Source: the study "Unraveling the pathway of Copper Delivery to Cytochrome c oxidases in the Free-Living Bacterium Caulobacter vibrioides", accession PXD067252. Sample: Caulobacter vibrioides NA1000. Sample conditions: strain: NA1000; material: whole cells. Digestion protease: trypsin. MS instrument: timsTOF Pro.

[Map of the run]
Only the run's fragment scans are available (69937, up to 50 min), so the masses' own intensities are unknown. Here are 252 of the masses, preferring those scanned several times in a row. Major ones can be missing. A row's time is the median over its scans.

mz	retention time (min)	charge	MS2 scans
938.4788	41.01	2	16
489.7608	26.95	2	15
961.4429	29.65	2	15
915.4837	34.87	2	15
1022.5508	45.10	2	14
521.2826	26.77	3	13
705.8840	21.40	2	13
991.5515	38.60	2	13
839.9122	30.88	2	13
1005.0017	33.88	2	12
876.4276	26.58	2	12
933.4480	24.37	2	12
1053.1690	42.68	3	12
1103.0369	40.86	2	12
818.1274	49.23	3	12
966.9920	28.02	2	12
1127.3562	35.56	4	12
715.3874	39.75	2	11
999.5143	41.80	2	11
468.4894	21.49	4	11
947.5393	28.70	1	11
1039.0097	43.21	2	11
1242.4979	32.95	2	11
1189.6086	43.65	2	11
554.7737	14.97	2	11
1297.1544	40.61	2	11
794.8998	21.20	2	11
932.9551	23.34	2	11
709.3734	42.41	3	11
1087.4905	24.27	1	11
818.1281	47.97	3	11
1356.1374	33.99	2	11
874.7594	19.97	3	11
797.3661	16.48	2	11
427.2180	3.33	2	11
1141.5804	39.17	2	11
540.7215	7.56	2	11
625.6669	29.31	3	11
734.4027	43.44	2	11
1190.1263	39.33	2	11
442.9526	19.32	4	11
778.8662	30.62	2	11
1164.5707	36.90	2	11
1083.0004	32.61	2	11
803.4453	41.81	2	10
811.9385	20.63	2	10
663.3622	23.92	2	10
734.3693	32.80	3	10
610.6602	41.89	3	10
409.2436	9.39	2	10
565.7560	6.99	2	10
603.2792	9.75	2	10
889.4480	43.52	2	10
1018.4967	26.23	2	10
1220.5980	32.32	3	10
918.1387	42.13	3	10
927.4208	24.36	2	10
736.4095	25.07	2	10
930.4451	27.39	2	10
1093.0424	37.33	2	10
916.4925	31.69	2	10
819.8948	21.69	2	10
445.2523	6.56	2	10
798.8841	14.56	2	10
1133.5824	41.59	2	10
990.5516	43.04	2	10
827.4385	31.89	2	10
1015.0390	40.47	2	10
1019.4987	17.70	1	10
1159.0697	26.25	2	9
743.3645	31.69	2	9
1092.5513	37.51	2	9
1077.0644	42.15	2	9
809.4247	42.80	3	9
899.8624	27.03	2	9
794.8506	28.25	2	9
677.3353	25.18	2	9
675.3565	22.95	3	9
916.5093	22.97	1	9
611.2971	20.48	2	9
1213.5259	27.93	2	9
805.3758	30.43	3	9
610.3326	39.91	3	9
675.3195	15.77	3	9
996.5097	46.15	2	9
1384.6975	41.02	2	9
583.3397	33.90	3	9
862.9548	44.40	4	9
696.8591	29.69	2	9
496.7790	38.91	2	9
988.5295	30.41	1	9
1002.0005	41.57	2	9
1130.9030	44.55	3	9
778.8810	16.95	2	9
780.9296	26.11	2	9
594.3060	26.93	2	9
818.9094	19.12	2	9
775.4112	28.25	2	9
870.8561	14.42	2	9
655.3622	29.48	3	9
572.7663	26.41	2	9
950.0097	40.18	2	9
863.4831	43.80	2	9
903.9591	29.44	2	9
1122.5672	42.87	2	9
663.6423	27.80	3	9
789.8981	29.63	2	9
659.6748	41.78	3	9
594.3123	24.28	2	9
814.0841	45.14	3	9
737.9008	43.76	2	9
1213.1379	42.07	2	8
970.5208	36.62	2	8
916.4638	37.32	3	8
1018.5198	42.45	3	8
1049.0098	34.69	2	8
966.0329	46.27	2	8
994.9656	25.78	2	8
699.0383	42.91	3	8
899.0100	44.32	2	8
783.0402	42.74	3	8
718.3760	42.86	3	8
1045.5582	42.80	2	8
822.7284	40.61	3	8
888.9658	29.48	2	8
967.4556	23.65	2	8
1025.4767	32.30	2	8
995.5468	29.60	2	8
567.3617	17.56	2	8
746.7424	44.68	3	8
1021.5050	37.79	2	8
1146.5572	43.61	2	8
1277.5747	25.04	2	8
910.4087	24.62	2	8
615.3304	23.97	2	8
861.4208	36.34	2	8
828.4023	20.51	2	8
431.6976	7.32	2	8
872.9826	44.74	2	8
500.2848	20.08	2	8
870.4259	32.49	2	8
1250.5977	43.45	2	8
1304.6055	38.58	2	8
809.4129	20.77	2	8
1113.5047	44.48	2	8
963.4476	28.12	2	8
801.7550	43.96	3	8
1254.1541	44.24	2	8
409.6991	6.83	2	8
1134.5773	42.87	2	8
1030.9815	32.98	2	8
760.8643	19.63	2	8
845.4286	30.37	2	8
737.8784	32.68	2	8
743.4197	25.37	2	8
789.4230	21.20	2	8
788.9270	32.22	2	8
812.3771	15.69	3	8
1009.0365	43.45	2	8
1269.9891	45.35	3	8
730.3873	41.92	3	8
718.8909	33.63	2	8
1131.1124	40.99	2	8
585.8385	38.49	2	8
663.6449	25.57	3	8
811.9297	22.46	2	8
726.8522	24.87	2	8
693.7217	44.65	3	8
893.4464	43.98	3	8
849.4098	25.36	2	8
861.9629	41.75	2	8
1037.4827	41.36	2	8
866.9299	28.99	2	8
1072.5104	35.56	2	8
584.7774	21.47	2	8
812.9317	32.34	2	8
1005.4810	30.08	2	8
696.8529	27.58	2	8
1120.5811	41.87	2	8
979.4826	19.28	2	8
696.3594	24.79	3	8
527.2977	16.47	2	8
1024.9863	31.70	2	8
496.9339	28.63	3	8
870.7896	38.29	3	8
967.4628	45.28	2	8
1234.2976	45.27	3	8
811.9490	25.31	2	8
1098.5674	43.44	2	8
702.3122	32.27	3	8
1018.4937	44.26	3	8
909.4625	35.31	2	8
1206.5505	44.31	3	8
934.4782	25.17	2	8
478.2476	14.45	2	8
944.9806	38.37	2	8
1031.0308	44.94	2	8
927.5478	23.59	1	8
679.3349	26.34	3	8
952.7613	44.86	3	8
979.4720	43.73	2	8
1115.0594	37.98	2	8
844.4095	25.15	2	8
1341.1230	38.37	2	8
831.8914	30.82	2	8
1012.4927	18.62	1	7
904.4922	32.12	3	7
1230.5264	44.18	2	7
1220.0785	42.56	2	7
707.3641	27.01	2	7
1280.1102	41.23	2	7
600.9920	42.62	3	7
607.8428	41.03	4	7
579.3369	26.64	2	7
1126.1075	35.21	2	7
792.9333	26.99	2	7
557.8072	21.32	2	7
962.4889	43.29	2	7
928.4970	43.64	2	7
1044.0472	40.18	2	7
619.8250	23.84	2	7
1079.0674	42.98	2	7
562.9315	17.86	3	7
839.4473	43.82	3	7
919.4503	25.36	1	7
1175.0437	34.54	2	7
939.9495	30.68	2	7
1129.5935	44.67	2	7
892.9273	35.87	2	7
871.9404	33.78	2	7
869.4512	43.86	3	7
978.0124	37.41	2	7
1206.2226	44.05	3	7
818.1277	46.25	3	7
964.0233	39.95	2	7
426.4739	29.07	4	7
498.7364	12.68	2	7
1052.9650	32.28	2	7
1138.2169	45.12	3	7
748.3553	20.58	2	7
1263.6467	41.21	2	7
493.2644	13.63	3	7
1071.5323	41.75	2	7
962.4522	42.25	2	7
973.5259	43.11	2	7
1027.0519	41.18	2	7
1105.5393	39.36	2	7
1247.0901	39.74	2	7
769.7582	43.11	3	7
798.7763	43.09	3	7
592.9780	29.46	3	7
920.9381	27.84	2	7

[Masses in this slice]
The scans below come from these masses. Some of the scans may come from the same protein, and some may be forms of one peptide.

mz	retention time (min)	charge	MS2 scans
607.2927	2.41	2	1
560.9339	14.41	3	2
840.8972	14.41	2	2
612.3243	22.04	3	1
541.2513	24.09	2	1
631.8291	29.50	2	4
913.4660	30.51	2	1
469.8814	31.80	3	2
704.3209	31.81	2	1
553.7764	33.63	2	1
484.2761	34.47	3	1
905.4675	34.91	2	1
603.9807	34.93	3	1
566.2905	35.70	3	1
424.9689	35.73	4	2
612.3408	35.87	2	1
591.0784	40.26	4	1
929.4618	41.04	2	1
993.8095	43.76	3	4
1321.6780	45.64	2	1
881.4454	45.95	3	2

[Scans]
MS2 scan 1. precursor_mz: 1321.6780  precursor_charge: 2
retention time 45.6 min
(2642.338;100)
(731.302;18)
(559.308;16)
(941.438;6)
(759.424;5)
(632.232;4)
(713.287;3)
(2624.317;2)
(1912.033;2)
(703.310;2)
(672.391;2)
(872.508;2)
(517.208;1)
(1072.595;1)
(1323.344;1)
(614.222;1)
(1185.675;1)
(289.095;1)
Plausible peptides:
1) VC[Carbamidomethyl]QEDVPLPYAANLEALSLPSVEK (prob. 90%)
Protein: Pyruvate dehydrogenase E1 component subunit beta (CCNA_01800, A0A0H3C950)
Peaks accounted for: 517.208 (b4), 559.308 (y5), 614.222 (b5-18), 632.232 (b5), 672.391 (y6), 703.310 (a6), 713.287 (b6-18), 731.302 (b6), 759.424 (y7), 872.508 (y8), 941.438 (b8), 1072.595 (y10), 1185.675 (y11), 1912.033 (y18), 2642.338 (precursor)

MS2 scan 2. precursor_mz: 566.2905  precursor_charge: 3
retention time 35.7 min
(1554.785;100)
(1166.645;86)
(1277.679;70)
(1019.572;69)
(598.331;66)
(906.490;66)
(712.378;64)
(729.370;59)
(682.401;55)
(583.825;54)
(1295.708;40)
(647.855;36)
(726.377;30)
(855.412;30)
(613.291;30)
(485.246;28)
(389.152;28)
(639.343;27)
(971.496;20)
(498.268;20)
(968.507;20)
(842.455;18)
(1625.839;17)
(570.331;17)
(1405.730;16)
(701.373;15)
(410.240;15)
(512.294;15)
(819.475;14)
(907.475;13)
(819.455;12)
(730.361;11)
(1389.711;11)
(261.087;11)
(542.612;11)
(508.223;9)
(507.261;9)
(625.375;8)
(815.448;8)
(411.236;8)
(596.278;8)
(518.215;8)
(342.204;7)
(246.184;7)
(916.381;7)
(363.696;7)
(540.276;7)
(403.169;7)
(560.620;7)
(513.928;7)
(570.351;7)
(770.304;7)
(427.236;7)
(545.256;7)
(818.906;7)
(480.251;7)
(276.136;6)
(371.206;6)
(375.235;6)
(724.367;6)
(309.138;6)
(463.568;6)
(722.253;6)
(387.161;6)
Plausible peptides:
1) AAMEQFLSHGLHVTR (prob. 99%)
Protein: Repair PSII-family membrane protein (CCNA_03570, A0A0H3CFA7)
Peaks accounted for: 276.136 (internal QF), 375.235 (y3), 389.152 (internal MEQ), 403.169 (b4), 512.294 (y4), 542.612 (y14^3), 560.620 (precursor-17^3), 583.825 (y10^2), 625.375 (y5), 639.343 (y11-17^2), 647.855 (y11^2), 682.401 (y6), 712.378 (y12^2), 819.455 (y7), 906.490 (y8), 1019.572 (y9), 1166.645 (y10), 1277.679 (y11-17), 1405.730 (y12-18), 1554.785 (y13), 1625.839 (y14)

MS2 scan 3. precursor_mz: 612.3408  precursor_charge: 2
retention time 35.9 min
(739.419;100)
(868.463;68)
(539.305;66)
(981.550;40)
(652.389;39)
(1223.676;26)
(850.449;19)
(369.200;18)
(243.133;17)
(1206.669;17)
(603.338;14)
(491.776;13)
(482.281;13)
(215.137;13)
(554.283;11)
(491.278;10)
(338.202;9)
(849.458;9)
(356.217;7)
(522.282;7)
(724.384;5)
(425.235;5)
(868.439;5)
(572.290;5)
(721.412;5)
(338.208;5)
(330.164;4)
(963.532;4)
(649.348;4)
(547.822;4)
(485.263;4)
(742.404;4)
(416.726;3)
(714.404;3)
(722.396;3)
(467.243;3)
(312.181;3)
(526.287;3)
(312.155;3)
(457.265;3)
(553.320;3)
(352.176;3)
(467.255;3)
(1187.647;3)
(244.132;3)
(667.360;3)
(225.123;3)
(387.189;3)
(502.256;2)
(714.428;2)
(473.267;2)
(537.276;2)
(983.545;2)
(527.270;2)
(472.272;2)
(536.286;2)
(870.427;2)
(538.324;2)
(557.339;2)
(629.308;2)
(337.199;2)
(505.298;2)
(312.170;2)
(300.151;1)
Plausible peptides:
1) ELLESLGLGHR (prob. 99%)
Protein: Lipoprotein-releasing system ATP-binding protein LolD 2 (lolD2, Q9A6Z7)
Peaks accounted for: 215.137 (a2), 225.123 (b2-18), 243.133 (b2), 312.155 (internal LES-18), 312.181 (y2), 330.164 (internal LES), 338.208 (b3-18), 352.176 (y3-17), 356.217 (b3), 369.200 (y3), 387.189 (internal ESLG), 457.265 (a4), 467.255 (b4-18), 482.281 (y4), 485.263 (b4), 491.278 (y9^2), 522.282 (y5-17), 539.305 (y5), 547.822 (y10^2), 554.283 (b5-18), 572.290 (b5), 603.338 (precursor-18^2), 652.389 (y6), 667.360 (b6-18), 714.404 (a7), 721.412 (y7-18), 722.396 (y7-17), 724.384 (b7-18), 739.419 (y7), 742.404 (b7), 850.449 (y8-18), 868.463 (y8), 963.532 (y9-18), 981.550 (y9), 1223.676 (precursor)

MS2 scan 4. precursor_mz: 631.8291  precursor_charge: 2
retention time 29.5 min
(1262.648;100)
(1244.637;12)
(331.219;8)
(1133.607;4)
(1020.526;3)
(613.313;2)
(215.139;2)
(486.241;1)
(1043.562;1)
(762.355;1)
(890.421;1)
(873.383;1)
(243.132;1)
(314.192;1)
Plausible peptides:
1) ELLQEFGDRR (prob. 90%)
Protein: Pyruvate dehydrogenase E1 component subunit beta (CCNA_01800, A0A0H3C950)
Peaks accounted for: 215.139 (a2), 243.132 (b2), 314.192 (y2-17), 331.219 (y2), 486.241 (y4-17), 613.313 (b5), 762.355 (y6-17), 890.421 (y7-17), 1020.526 (y8), 1133.607 (y9), 1262.648 (precursor)

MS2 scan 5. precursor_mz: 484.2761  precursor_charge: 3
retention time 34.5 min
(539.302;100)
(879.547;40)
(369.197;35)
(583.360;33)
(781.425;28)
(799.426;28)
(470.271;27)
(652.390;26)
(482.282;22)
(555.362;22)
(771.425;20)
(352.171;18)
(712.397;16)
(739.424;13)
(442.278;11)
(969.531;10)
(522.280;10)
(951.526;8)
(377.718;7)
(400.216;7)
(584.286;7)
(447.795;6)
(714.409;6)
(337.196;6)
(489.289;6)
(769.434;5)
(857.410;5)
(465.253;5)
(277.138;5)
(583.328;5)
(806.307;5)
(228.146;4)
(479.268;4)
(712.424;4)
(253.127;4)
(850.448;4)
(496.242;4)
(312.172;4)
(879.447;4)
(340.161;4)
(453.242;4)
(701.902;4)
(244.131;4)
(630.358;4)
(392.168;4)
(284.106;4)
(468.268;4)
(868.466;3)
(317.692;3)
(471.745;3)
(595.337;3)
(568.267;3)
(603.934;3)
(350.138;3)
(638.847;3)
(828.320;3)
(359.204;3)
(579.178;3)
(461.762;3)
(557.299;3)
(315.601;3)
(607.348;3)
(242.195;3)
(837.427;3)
Against scan 3, this peptide measures about 227.14 Da heavier. Recurring here: scan 3's y2, y3, y4, y5, y6, y7 and y8. Shifted by that mass: scan 3's b2 to 470.271 (b4 here), b3 to 583.360 (b5 here), b4 to 712.397 (b6 here), b5 to 799.426 (b7 here), b7 to 969.531 (b9 here).
Plausible peptides:
1) ARELLESLGLGHR (prob. 99%)
Protein: Lipoprotein-releasing system ATP-binding protein LolD 2 (lolD2, Q9A6Z7)
Peaks accounted for: 228.146 (b2), 312.172 (y2), 340.161 (b3-17), 352.171 (y3-17), 369.197 (y3), 400.216 (b7^2), 442.278 (a4), 453.242 (b4-17), 465.253 (y4-17), 470.271 (b4), 482.282 (y4), 522.280 (y5-17), 539.302 (y5), 555.362 (a5), 583.360 (b5), 638.847 (b12^2), 652.390 (y6), 712.397 (b6), 739.424 (y7), 781.425 (b7-18), 799.426 (b7), 850.448 (y8-18), 868.466 (y8), 951.526 (b9-18), 969.531 (b9)

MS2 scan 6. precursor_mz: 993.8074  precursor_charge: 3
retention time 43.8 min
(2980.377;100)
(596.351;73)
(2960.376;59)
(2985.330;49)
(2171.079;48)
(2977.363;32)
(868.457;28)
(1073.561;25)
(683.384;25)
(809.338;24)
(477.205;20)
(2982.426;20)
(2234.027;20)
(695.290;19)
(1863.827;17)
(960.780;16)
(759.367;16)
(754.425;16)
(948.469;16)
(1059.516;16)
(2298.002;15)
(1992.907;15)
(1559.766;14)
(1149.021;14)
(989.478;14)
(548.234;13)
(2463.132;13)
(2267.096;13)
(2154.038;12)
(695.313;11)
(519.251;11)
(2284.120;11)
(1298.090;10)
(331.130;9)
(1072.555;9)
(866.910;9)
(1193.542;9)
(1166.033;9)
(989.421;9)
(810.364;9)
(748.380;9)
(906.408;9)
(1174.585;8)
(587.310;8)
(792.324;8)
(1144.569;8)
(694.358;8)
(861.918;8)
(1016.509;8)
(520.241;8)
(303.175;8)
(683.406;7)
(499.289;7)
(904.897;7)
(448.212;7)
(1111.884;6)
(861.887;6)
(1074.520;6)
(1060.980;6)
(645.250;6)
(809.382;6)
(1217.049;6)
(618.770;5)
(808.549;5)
Plausible peptides: no confident match
A peptide near this m/z would explain some peaks: AEEFAFNPSQDLATGNLTGFNASPPVAGR [z=3] - 303.175 (y3), 548.234 (b5), 596.351 (y6), 683.384 (y7), 754.425 (y8), 1072.555 (y11), 2284.120 (y23)

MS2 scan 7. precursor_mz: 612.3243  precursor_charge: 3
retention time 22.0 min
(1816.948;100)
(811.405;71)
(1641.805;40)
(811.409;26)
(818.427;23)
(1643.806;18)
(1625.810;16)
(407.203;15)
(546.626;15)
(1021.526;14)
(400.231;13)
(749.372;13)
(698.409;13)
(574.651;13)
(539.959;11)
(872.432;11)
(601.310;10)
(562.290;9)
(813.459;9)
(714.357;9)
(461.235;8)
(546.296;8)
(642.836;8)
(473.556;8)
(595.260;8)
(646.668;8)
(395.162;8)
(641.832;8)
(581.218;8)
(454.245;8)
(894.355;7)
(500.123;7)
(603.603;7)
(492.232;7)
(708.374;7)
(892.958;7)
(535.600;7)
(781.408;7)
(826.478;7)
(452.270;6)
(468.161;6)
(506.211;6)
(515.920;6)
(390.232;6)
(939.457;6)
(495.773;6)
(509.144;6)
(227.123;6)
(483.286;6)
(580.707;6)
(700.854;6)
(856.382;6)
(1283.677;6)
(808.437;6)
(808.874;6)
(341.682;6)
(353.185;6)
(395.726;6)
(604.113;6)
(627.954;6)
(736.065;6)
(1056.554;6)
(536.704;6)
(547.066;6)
Plausible peptides:
1) QAPQKPFVQPDAQPQR (prob. 90%)
Protein: Uncharacterized protein (CCNA_03790, A0A0H3CCJ5)
Peaks accounted for: 400.231 (y3), 407.203 (b4-18), 461.235 (y8-18^2), 641.832 (y11^2), 714.357 (y6), 811.405 (y7), 818.427 (y14^2), 939.457 (y8), 1021.526 (y9-17), 1643.806 (b15-17)

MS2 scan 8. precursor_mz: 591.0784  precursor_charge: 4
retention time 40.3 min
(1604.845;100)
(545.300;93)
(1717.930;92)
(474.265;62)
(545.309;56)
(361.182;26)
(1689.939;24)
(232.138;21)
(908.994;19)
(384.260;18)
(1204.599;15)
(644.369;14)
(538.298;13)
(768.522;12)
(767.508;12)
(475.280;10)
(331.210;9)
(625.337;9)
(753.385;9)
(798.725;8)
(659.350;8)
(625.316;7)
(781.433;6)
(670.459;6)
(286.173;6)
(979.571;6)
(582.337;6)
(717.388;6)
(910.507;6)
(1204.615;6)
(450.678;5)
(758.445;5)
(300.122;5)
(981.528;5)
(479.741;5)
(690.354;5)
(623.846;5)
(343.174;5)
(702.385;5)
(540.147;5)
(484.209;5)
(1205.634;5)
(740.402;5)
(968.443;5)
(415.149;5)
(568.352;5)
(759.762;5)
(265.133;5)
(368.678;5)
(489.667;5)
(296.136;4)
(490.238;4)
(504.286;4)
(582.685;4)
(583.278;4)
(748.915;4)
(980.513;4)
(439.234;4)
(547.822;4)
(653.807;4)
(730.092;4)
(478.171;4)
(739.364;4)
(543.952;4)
Plausible peptides:
1) SSLLHSAGLLERPDAGLVALEGR (prob. 90%)
Protein: Lipoprotein-releasing system ATP-binding protein LolD 2 (lolD2, Q9A6Z7)
Peaks accounted for: 232.138 (y2), 296.136 (internal HSA), 343.174 (y3-18), 361.182 (y3), 474.265 (y4), 538.298 (b5), 545.300 (y5), 623.846 (b12-18^2), 625.337 (b6), 644.369 (y6), 753.385 (b8), 908.994 (b18^2), 979.571 (b10), 1604.845 (b16), 1717.930 (b17)

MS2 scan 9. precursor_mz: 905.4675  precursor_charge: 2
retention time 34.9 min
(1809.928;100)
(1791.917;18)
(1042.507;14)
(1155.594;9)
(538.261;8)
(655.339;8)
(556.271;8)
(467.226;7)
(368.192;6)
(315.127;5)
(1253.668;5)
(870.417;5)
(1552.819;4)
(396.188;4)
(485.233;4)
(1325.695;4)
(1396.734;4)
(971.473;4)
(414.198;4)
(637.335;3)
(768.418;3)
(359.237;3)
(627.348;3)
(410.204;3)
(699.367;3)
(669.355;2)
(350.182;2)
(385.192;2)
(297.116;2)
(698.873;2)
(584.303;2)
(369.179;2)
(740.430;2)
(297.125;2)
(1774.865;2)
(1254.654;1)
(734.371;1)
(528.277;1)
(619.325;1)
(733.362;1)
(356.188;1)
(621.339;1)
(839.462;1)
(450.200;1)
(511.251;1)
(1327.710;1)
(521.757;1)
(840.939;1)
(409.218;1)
Plausible peptides:
1) EQGVAAVIATHNMELAR (prob. 99%)
Protein: Lipoprotein-releasing system ATP-binding protein LolD 2 (lolD2, Q9A6Z7)
Peaks accounted for: 297.116 (b3-18), 315.127 (b3), 359.237 (y3), 396.188 (b4-18), 414.198 (b4), 467.226 (b5-18), 485.233 (b5), 521.757 (y9^2), 528.277 (a6), 538.261 (b6-18), 556.271 (b6), 619.325 (y5), 627.348 (a7), 637.335 (b7-18), 655.339 (b7), 698.873 (y13^2), 733.362 (y6), 740.430 (a8), 768.418 (b8), 839.462 (b9), 840.939 (y16^2), 870.417 (y7), 971.473 (y8), 1042.507 (y9), 1155.594 (y10), 1254.654 (y11), 1325.695 (y12), 1396.734 (y13), 1552.819 (y15), 1809.928 (precursor)

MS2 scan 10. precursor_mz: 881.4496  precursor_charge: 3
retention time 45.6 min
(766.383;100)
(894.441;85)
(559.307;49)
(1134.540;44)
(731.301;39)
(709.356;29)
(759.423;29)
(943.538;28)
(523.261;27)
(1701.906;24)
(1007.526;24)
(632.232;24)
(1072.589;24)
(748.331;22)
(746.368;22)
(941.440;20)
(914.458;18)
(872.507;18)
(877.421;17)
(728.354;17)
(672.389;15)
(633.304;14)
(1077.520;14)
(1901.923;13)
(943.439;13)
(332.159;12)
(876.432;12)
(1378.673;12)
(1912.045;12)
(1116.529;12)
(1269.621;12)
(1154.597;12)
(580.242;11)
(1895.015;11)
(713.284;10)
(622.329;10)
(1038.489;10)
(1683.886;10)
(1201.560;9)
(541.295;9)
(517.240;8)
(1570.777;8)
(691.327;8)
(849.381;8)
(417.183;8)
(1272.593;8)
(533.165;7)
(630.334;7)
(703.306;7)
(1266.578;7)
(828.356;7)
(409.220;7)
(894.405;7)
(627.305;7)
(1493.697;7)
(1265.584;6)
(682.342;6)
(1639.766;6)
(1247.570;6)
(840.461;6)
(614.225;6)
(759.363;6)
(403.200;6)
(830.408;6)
The same neutral mass as scan 1, in a different charge state and at about the same time. Shared peaks include scan 1's b6, b8, y5, y6, y7, y8, y10 and y18.
Plausible peptides:
1) VC[Carbamidomethyl]QEDVPLPYAANLEALSLPSVEK (prob. 99%)
Protein: Pyruvate dehydrogenase E1 component subunit beta (CCNA_01800, A0A0H3C950)
Peaks accounted for: 332.159 (internal PYA), 403.200 (internal PYAA), 517.240 (internal PYAAN), 533.165 (internal C[Carbamidomethyl]QED), 541.295 (y5-18), 559.307 (y5), 614.225 (b5-18), 632.232 (b5), 672.389 (y6), 703.306 (a6), 713.284 (b6-18), 731.301 (b6), 759.423 (y7), 828.356 (b7), 872.507 (y8), 941.440 (b8), 943.538 (y9), 1038.489 (b9), 1072.589 (y10), 1201.560 (b10), 1272.593 (b11), 1683.886 (y16-18), 1701.906 (y16), 1895.015 (y18-17), 1912.045 (y18)

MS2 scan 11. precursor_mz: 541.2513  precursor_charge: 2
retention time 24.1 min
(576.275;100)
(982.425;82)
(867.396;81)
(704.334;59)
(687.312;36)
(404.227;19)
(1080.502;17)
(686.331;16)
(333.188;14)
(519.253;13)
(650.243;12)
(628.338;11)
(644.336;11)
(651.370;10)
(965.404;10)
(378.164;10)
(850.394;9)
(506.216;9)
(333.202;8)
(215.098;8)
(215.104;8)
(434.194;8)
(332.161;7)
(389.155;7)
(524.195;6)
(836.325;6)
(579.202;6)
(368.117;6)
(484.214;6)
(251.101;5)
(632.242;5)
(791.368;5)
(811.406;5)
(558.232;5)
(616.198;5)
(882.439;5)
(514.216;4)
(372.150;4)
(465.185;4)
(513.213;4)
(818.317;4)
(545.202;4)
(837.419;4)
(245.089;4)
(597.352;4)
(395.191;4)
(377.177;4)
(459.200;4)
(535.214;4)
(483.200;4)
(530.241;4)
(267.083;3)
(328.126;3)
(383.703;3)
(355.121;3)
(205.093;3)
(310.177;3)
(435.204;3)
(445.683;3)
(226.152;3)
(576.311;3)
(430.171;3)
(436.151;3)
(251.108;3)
Plausible peptides:
1) VDYQGDAWK (prob. 99%)
Protein: Conserved hypothetical membrane protein (CCNA_03363, A0A0H3CD27)
Peaks accounted for: 215.104 (b2), 333.188 (y2), 372.150 (internal QGDA), 378.164 (b3), 404.227 (y3), 430.171 (internal GDAW), 483.200 (y8-17^2), 506.216 (b4), 519.253 (y4), 576.275 (y5), 686.331 (y6-18), 687.312 (y6-17), 704.334 (y6), 867.396 (y7), 965.404 (y8-17), 982.425 (y8)

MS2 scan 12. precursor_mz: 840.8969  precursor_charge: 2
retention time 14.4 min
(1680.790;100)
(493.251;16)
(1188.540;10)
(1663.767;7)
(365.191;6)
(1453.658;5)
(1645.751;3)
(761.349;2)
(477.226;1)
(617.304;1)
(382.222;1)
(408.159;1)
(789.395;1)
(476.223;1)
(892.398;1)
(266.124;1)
Plausible peptides:
1) LNHQPAQMSGGEQQR (prob. 90%)
Protein: Lipoprotein-releasing system ATP-binding protein LolD 2 (lolD2, Q9A6Z7)
Peaks accounted for: 365.191 (b3), 476.223 (b4-17), 493.251 (b4), 617.304 (y5), 761.349 (y7), 789.395 (b7), 892.398 (y8), 1188.540 (y11), 1453.658 (y13), 1680.790 (precursor)

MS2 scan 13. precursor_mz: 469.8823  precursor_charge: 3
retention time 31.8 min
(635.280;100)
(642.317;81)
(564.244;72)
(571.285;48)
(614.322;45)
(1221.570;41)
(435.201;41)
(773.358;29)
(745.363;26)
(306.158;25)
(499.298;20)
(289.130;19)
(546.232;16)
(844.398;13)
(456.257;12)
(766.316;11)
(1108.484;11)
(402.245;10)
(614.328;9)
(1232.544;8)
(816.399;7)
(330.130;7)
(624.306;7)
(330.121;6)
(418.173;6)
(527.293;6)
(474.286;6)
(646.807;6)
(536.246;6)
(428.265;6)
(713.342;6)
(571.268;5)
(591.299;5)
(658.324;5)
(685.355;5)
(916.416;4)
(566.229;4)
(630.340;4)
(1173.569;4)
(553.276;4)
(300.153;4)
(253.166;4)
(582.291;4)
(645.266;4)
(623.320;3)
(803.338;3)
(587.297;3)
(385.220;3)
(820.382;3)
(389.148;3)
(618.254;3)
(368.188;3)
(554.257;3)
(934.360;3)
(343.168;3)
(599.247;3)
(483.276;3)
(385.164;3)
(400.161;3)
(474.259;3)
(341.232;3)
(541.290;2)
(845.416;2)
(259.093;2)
Plausible peptides:
1) DALRDAMAEEMR (prob. 99%)
Protein: Pyruvate dehydrogenase E1 component subunit beta (CCNA_01800, A0A0H3C950)
Peaks accounted for: 259.093 (internal EE), 289.130 (y2-17), 300.153 (b3), 306.158 (y2), 330.130 (internal AEE), 385.220 (internal LRD), 389.148 (internal DAMA), 418.173 (y3-17), 435.201 (y3), 456.257 (b4), 546.232 (y4-18), 553.276 (b5-18), 554.257 (b5-17), 564.244 (y4), 571.285 (b5), 614.322 (a6), 618.254 (y5-17), 624.306 (b6-18), 635.280 (y5), 642.317 (b6), 646.807 (y11^2), 745.363 (a7), 766.316 (y6), 773.358 (b7), 816.399 (a8), 844.398 (b8), 1108.484 (y9), 1221.570 (y10)

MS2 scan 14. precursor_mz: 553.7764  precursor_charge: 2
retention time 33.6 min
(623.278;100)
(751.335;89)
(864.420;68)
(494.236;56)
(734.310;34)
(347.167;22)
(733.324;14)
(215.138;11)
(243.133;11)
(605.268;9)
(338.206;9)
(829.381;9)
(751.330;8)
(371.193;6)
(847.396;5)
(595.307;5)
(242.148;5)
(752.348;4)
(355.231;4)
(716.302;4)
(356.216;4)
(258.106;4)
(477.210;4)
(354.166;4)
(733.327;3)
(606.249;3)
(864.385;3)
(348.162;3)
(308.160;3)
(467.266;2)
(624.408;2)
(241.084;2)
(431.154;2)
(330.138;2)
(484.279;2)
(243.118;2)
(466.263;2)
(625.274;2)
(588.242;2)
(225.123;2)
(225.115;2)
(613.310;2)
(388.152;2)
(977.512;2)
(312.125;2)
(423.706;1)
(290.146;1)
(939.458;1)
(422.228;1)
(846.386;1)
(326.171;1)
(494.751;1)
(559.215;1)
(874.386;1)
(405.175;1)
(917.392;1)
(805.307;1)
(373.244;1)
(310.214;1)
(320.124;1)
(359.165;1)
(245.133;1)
Compared with scan 4, this peptide measures about 156.11 Da lighter. Shared peaks include scan 4's b2. Shifted by that mass: scan 4's y8 to 864.420 (y7 here), y9 to 977.512 (y8 here).
Plausible peptides:
1) ELLQEFGDR (prob. 99%)
Protein: Pyruvate dehydrogenase E1 component subunit beta (CCNA_01800, A0A0H3C950)
Peaks accounted for: 215.138 (a2), 225.123 (b2-18), 242.148 (internal LQ), 243.133 (b2), 258.106 (internal QE), 290.146 (y2), 320.124 (internal FGD), 330.138 (y3-17), 338.206 (b3-18), 347.167 (y3), 355.231 (internal LLQ), 356.216 (b3), 371.193 (internal LQE), 405.175 (internal QEF), 423.706 (y7-18^2), 466.263 (b4-18), 477.210 (y4-17), 484.279 (b4), 494.236 (y4), 595.307 (b5-18), 605.268 (y5-18), 606.249 (y5-17), 623.278 (y5), 733.327 (y6-18), 734.310 (y6-17), 751.335 (y6), 847.396 (y7-17), 864.420 (y7), 977.512 (y8)

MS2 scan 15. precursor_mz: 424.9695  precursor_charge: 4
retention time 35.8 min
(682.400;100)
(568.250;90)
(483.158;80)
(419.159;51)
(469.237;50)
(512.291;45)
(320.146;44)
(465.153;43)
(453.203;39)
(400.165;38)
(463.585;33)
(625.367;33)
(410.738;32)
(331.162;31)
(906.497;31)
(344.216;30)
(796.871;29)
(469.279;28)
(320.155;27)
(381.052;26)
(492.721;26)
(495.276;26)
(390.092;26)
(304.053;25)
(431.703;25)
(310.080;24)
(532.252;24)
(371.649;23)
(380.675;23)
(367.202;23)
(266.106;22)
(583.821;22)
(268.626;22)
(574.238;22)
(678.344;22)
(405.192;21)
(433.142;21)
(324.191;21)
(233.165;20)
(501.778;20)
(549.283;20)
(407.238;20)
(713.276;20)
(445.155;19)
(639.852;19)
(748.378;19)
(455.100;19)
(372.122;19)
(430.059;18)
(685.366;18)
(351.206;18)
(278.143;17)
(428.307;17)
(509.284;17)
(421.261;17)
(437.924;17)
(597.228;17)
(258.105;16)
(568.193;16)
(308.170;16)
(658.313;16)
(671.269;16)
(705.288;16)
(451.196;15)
The same neutral mass as scan 2, at another charge and at about the same time. Recurring here: that scan's y4, y5, y6, y8 and y10^2.
Plausible peptides:
1) AAMEQFLSHGLHVTR (prob. 90%)
Protein: Repair PSII-family membrane protein (CCNA_03570, A0A0H3CFA7)
Peaks accounted for: 495.276 (y4-17), 501.778 (y9-17^2), 512.291 (y4), 583.821 (y10^2), 625.367 (y5), 682.400 (y6), 906.497 (y8)

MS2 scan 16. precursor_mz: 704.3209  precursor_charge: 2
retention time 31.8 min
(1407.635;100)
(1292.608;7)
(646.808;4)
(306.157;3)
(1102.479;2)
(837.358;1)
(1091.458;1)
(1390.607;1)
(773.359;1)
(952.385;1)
Same neutral mass as scan 13, at another charge and at about the same time. The peaks in common include that scan's b7, y2 and y11^2.
Plausible peptides:
1) DALRDAMAEEMR (prob. 90%)
Protein: Pyruvate dehydrogenase E1 component subunit beta (CCNA_01800, A0A0H3C950)
Peaks accounted for: 306.157 (y2), 646.808 (y11^2), 773.359 (b7), 837.358 (y7), 952.385 (y8), 1091.458 (y9-17), 1102.479 (b10), 1292.608 (y11), 1407.635 (precursor)

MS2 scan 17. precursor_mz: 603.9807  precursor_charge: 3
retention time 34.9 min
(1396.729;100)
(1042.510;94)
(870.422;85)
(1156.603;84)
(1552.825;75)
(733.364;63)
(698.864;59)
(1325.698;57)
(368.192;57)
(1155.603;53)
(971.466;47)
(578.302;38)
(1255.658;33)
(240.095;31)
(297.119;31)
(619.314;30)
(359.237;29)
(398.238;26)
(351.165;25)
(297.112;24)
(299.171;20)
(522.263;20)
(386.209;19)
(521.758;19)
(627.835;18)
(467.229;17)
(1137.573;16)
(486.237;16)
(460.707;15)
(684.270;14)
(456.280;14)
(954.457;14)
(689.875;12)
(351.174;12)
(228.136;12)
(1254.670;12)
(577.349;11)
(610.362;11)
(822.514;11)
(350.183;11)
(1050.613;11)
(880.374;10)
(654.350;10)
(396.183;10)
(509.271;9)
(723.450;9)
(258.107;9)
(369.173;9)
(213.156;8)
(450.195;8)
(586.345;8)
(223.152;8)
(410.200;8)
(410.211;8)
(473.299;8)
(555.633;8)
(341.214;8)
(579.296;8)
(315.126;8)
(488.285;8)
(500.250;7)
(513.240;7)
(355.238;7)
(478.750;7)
Same neutral mass as scan 9, at another charge and at about the same time. The peaks in common include that scan's y9, y9^2, y10, y11, y12, y13, y13^2 and y15.
Plausible peptides:
1) EQGVAAVIATHNMELAR (prob. 99%)
Protein: Lipoprotein-releasing system ATP-binding protein LolD 2 (lolD2, Q9A6Z7)
Peaks accounted for: 228.136 (internal GVA), 240.095 (b2-18), 258.107 (b2), 297.119 (b3-18), 299.171 (internal GVAA), 315.126 (b3), 341.214 (internal VAAV), 359.237 (y3), 396.183 (b4-18), 467.229 (b5-18), 486.237 (y8^2), 488.285 (y4), 513.240 (y9-17^2), 521.758 (y9^2), 522.263 (y9^2 M+1), 578.302 (y10^2), 619.314 (y5), 627.835 (y11^2), 654.350 (y12-18^2), 689.875 (y13-18^2), 698.864 (y13^2), 733.364 (y6), 870.422 (y7), 954.457 (y8-17), 971.466 (y8), 1042.510 (y9), 1137.573 (y10-18), 1155.603 (y10), 1254.670 (y11), 1325.698 (y12), 1396.729 (y13), 1552.825 (y15)

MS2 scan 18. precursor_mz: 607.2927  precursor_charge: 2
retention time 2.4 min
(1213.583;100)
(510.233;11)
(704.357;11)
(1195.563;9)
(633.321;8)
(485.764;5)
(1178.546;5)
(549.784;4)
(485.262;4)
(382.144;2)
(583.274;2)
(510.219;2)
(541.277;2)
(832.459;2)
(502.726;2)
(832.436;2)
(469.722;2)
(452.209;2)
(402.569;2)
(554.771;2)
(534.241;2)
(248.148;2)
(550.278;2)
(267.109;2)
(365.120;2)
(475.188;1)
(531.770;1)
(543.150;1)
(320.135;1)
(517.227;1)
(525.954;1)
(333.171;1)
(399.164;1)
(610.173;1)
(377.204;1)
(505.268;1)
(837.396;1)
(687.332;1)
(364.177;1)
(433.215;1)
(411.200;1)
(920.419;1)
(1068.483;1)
Plausible peptides:
1) DEHKAGAQTEK (prob. 99%)
Protein: Conserved hypothetical membrane protein (CCNA_03363, A0A0H3CD27)
Peaks accounted for: 377.204 (y3), 469.722 (b9^2), 485.262 (y9^2), 505.268 (y4), 510.233 (b4), 534.241 (b10^2), 541.277 (y10-17^2), 549.784 (y10^2), 633.321 (y6), 687.332 (y7-17), 704.357 (y7), 832.459 (y8), 837.396 (b8), 920.419 (b9-18), 1213.583 (precursor)

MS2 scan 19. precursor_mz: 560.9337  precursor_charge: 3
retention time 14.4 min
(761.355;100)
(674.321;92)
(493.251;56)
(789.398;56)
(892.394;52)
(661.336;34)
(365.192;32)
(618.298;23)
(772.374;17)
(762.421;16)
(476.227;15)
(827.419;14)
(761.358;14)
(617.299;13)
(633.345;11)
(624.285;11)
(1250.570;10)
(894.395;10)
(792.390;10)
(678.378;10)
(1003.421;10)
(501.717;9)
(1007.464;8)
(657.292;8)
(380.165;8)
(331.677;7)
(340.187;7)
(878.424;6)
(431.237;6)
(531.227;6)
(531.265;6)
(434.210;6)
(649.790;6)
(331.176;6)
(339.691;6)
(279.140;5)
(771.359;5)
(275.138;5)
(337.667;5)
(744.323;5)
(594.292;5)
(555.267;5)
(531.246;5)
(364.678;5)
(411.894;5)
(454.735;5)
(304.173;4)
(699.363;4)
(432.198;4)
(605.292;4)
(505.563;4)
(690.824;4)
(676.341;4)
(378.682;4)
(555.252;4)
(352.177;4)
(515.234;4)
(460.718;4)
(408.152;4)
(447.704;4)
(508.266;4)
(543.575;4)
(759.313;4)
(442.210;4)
Same neutral mass as scan 12, at another charge and at about the same time. Recurring here: scan 12's b3, b4, b7, y5, y7 and y8.
Plausible peptides:
1) LNHQPAQMSGGEQQR (prob. 99%)
Protein: Lipoprotein-releasing system ATP-binding protein LolD 2 (lolD2, Q9A6Z7)
Peaks accounted for: 331.176 (b6^2), 337.667 (y6^2), 365.192 (b3), 380.165 (internal NHQ), 431.237 (y3), 434.210 (internal HQPA), 460.718 (b8^2), 476.227 (b4-17), 493.251 (b4), 501.717 (y9-18^2), 555.252 (precursor-17^3), 617.299 (y5), 633.345 (a6), 649.790 (y12-18^2), 657.292 (y6-17), 661.336 (b6), 674.321 (y6), 744.323 (y7-17), 761.355 (y7), 772.374 (b7-17), 789.398 (b7), 892.394 (y8), 1003.421 (y9-17), 1007.464 (b9), 1250.570 (b12)

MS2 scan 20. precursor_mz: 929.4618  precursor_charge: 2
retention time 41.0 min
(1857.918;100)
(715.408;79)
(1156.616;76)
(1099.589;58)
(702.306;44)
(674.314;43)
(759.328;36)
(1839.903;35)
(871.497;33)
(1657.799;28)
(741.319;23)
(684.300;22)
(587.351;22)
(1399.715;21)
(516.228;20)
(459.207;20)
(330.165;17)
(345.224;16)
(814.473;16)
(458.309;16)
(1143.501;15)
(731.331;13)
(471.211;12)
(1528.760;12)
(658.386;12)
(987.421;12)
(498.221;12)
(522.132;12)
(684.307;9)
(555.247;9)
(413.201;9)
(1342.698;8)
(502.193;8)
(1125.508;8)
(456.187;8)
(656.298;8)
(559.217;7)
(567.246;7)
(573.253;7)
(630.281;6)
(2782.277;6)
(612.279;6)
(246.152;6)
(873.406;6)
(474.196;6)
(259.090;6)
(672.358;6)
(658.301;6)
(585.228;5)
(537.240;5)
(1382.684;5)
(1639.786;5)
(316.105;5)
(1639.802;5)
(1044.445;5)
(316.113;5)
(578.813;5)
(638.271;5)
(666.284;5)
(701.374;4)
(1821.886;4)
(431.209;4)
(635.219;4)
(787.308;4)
Plausible peptides:
1) TVEEGWGPMGVGAEIVAR (prob. 99%)
Protein: Pyruvate dehydrogenase E1 component subunit beta (CCNA_01800, A0A0H3C950)
Peaks accounted for: 246.152 (y2), 259.090 (internal EE), 316.113 (internal EEG), 330.165 (b3), 345.224 (y3), 431.209 (a4), 458.309 (y4), 459.207 (b4), 498.221 (b5-18), 502.193 (internal EEGW), 516.228 (b5), 578.813 (y12^2), 587.351 (y5), 658.386 (y6), 674.314 (a6), 684.300 (b6-18), 702.306 (b6), 715.408 (y7), 731.331 (a7), 741.319 (b7-18), 759.328 (b7), 814.473 (y8), 871.497 (y9), 987.421 (b9), 1044.445 (b10), 1099.589 (y11), 1125.508 (b11-18), 1143.501 (b11), 1156.616 (y12), 1342.698 (y13), 1382.684 (y14-17), 1399.715 (y14), 1528.760 (y15), 1639.786 (y16-18), 1657.799 (y16), 1857.918 (precursor)

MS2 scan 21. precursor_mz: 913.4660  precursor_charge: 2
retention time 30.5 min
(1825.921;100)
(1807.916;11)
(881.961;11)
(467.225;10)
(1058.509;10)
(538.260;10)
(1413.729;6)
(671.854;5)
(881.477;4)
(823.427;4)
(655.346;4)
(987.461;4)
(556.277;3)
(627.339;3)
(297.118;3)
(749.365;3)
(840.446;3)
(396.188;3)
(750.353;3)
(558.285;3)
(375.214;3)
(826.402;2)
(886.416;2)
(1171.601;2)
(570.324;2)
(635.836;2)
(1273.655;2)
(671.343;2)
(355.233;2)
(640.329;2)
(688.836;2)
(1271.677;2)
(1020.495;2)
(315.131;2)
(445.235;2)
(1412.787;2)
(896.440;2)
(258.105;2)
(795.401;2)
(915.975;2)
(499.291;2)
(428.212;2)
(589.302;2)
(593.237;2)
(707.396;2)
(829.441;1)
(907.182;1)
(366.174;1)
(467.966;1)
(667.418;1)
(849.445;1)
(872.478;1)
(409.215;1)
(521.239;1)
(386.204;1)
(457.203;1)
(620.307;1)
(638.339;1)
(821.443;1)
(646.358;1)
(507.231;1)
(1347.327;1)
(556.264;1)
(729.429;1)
Relative to scan 9, the neutral mass is about 16.00 Da heavier. The peaks in common include scan 9's b3, b6 and b7. Moved by the same mass: that scan's y6 to 749.365, y7 to 886.416, y8 to 987.461, y9 to 1058.509, y10 to 1171.601.
Plausible peptides:
1) EQGVAAVIATHNM[Oxidation]ELAR (prob. 99%)
Protein: Lipoprotein-releasing system ATP-binding protein LolD 2 (lolD2, Q9A6Z7)
Peaks accounted for: 258.105 (b2), 297.118 (b3-18), 315.131 (b3), 355.233 (internal AAVI), 396.188 (b4-18), 467.225 (b5-18), 521.239 (y9-17^2), 538.260 (b6-18), 556.277 (b6), 635.836 (y11^2), 655.346 (b7), 671.343 (y12^2), 749.365 (y6), 821.443 (b9-18), 826.402 (b16^2), 840.446 (y16-17^2), 886.416 (y7), 987.461 (y8), 1058.509 (y9), 1171.601 (y10), 1825.921 (precursor)

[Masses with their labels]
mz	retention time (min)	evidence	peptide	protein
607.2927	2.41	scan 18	DEHKAGAQTEK	Conserved hypothetical membrane protein (A0A0H3CD27)
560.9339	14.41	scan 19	LNHQPAQMSGGEQQR	lolD2
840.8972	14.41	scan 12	LNHQPAQMSGGEQQR	lolD2
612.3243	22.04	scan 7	QAPQKPFVQPDAQPQR	Uncharacterized protein (A0A0H3CCJ5)
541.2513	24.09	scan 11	VDYQGDAWK	Conserved hypothetical membrane protein (A0A0H3CD27)
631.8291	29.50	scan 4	ELLQEFGDRR	Pyruvate dehydrogenase E1 component subunit beta (A0A0H3C950)
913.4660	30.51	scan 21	EQGVAAVIATHNM[Oxidation]ELAR	lolD2
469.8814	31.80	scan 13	DALRDAMAEEMR	Pyruvate dehydrogenase E1 component subunit beta (A0A0H3C950)
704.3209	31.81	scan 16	DALRDAMAEEMR	Pyruvate dehydrogenase E1 component subunit beta (A0A0H3C950)
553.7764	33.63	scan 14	ELLQEFGDR	Pyruvate dehydrogenase E1 component subunit beta (A0A0H3C950)
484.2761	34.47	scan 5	ARELLESLGLGHR	lolD2
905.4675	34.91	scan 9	EQGVAAVIATHNMELAR	lolD2
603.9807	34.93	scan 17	EQGVAAVIATHNMELAR	lolD2
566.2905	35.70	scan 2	AAMEQFLSHGLHVTR	Repair PSII-family membrane protein (A0A0H3CFA7)
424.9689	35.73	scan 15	AAMEQFLSHGLHVTR	Repair PSII-family membrane protein (A0A0H3CFA7)
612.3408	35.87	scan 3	ELLESLGLGHR	lolD2
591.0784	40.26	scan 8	SSLLHSAGLLERPDAGLVALEGR	lolD2
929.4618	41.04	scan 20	TVEEGWGPMGVGAEIVAR	Pyruvate dehydrogenase E1 component subunit beta (A0A0H3C950)
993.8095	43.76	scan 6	no label	-
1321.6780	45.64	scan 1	VC[Carbamidomethyl]QEDVPLPYAANLEALSLPSVEK	Pyruvate dehydrogenase E1 component subunit beta (A0A0H3C950)
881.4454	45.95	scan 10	VC[Carbamidomethyl]QEDVPLPYAANLEALSLPSVEK	Pyruvate dehydrogenase E1 component subunit beta (A0A0H3C950)

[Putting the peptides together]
- Scans 1, 4, 10, 13, 14, 16 and 20: 5 peptides of Pyruvate dehydrogenase E1 component subunit beta (CCNA_01800, A0A0H3C950). These scans cover residues 132-143, 167-176, 383-400 and 416-439 of its 450 residues.
- Scans 3, 5, 8, 9, 12, 17, 19 and 21: 5 peptides of Lipoprotein-releasing system ATP-binding protein LolD 2 (lolD2, Q9A6Z7). These scans cover residues 49-71, 126-153 and 194-210 of its 228 residues.
- Scans 11 and 18: 2 peptides of Conserved hypothetical membrane protein (CCNA_03363, A0A0H3CD27). These scans cover residues 26-36 and 62-70 of its 93 residues.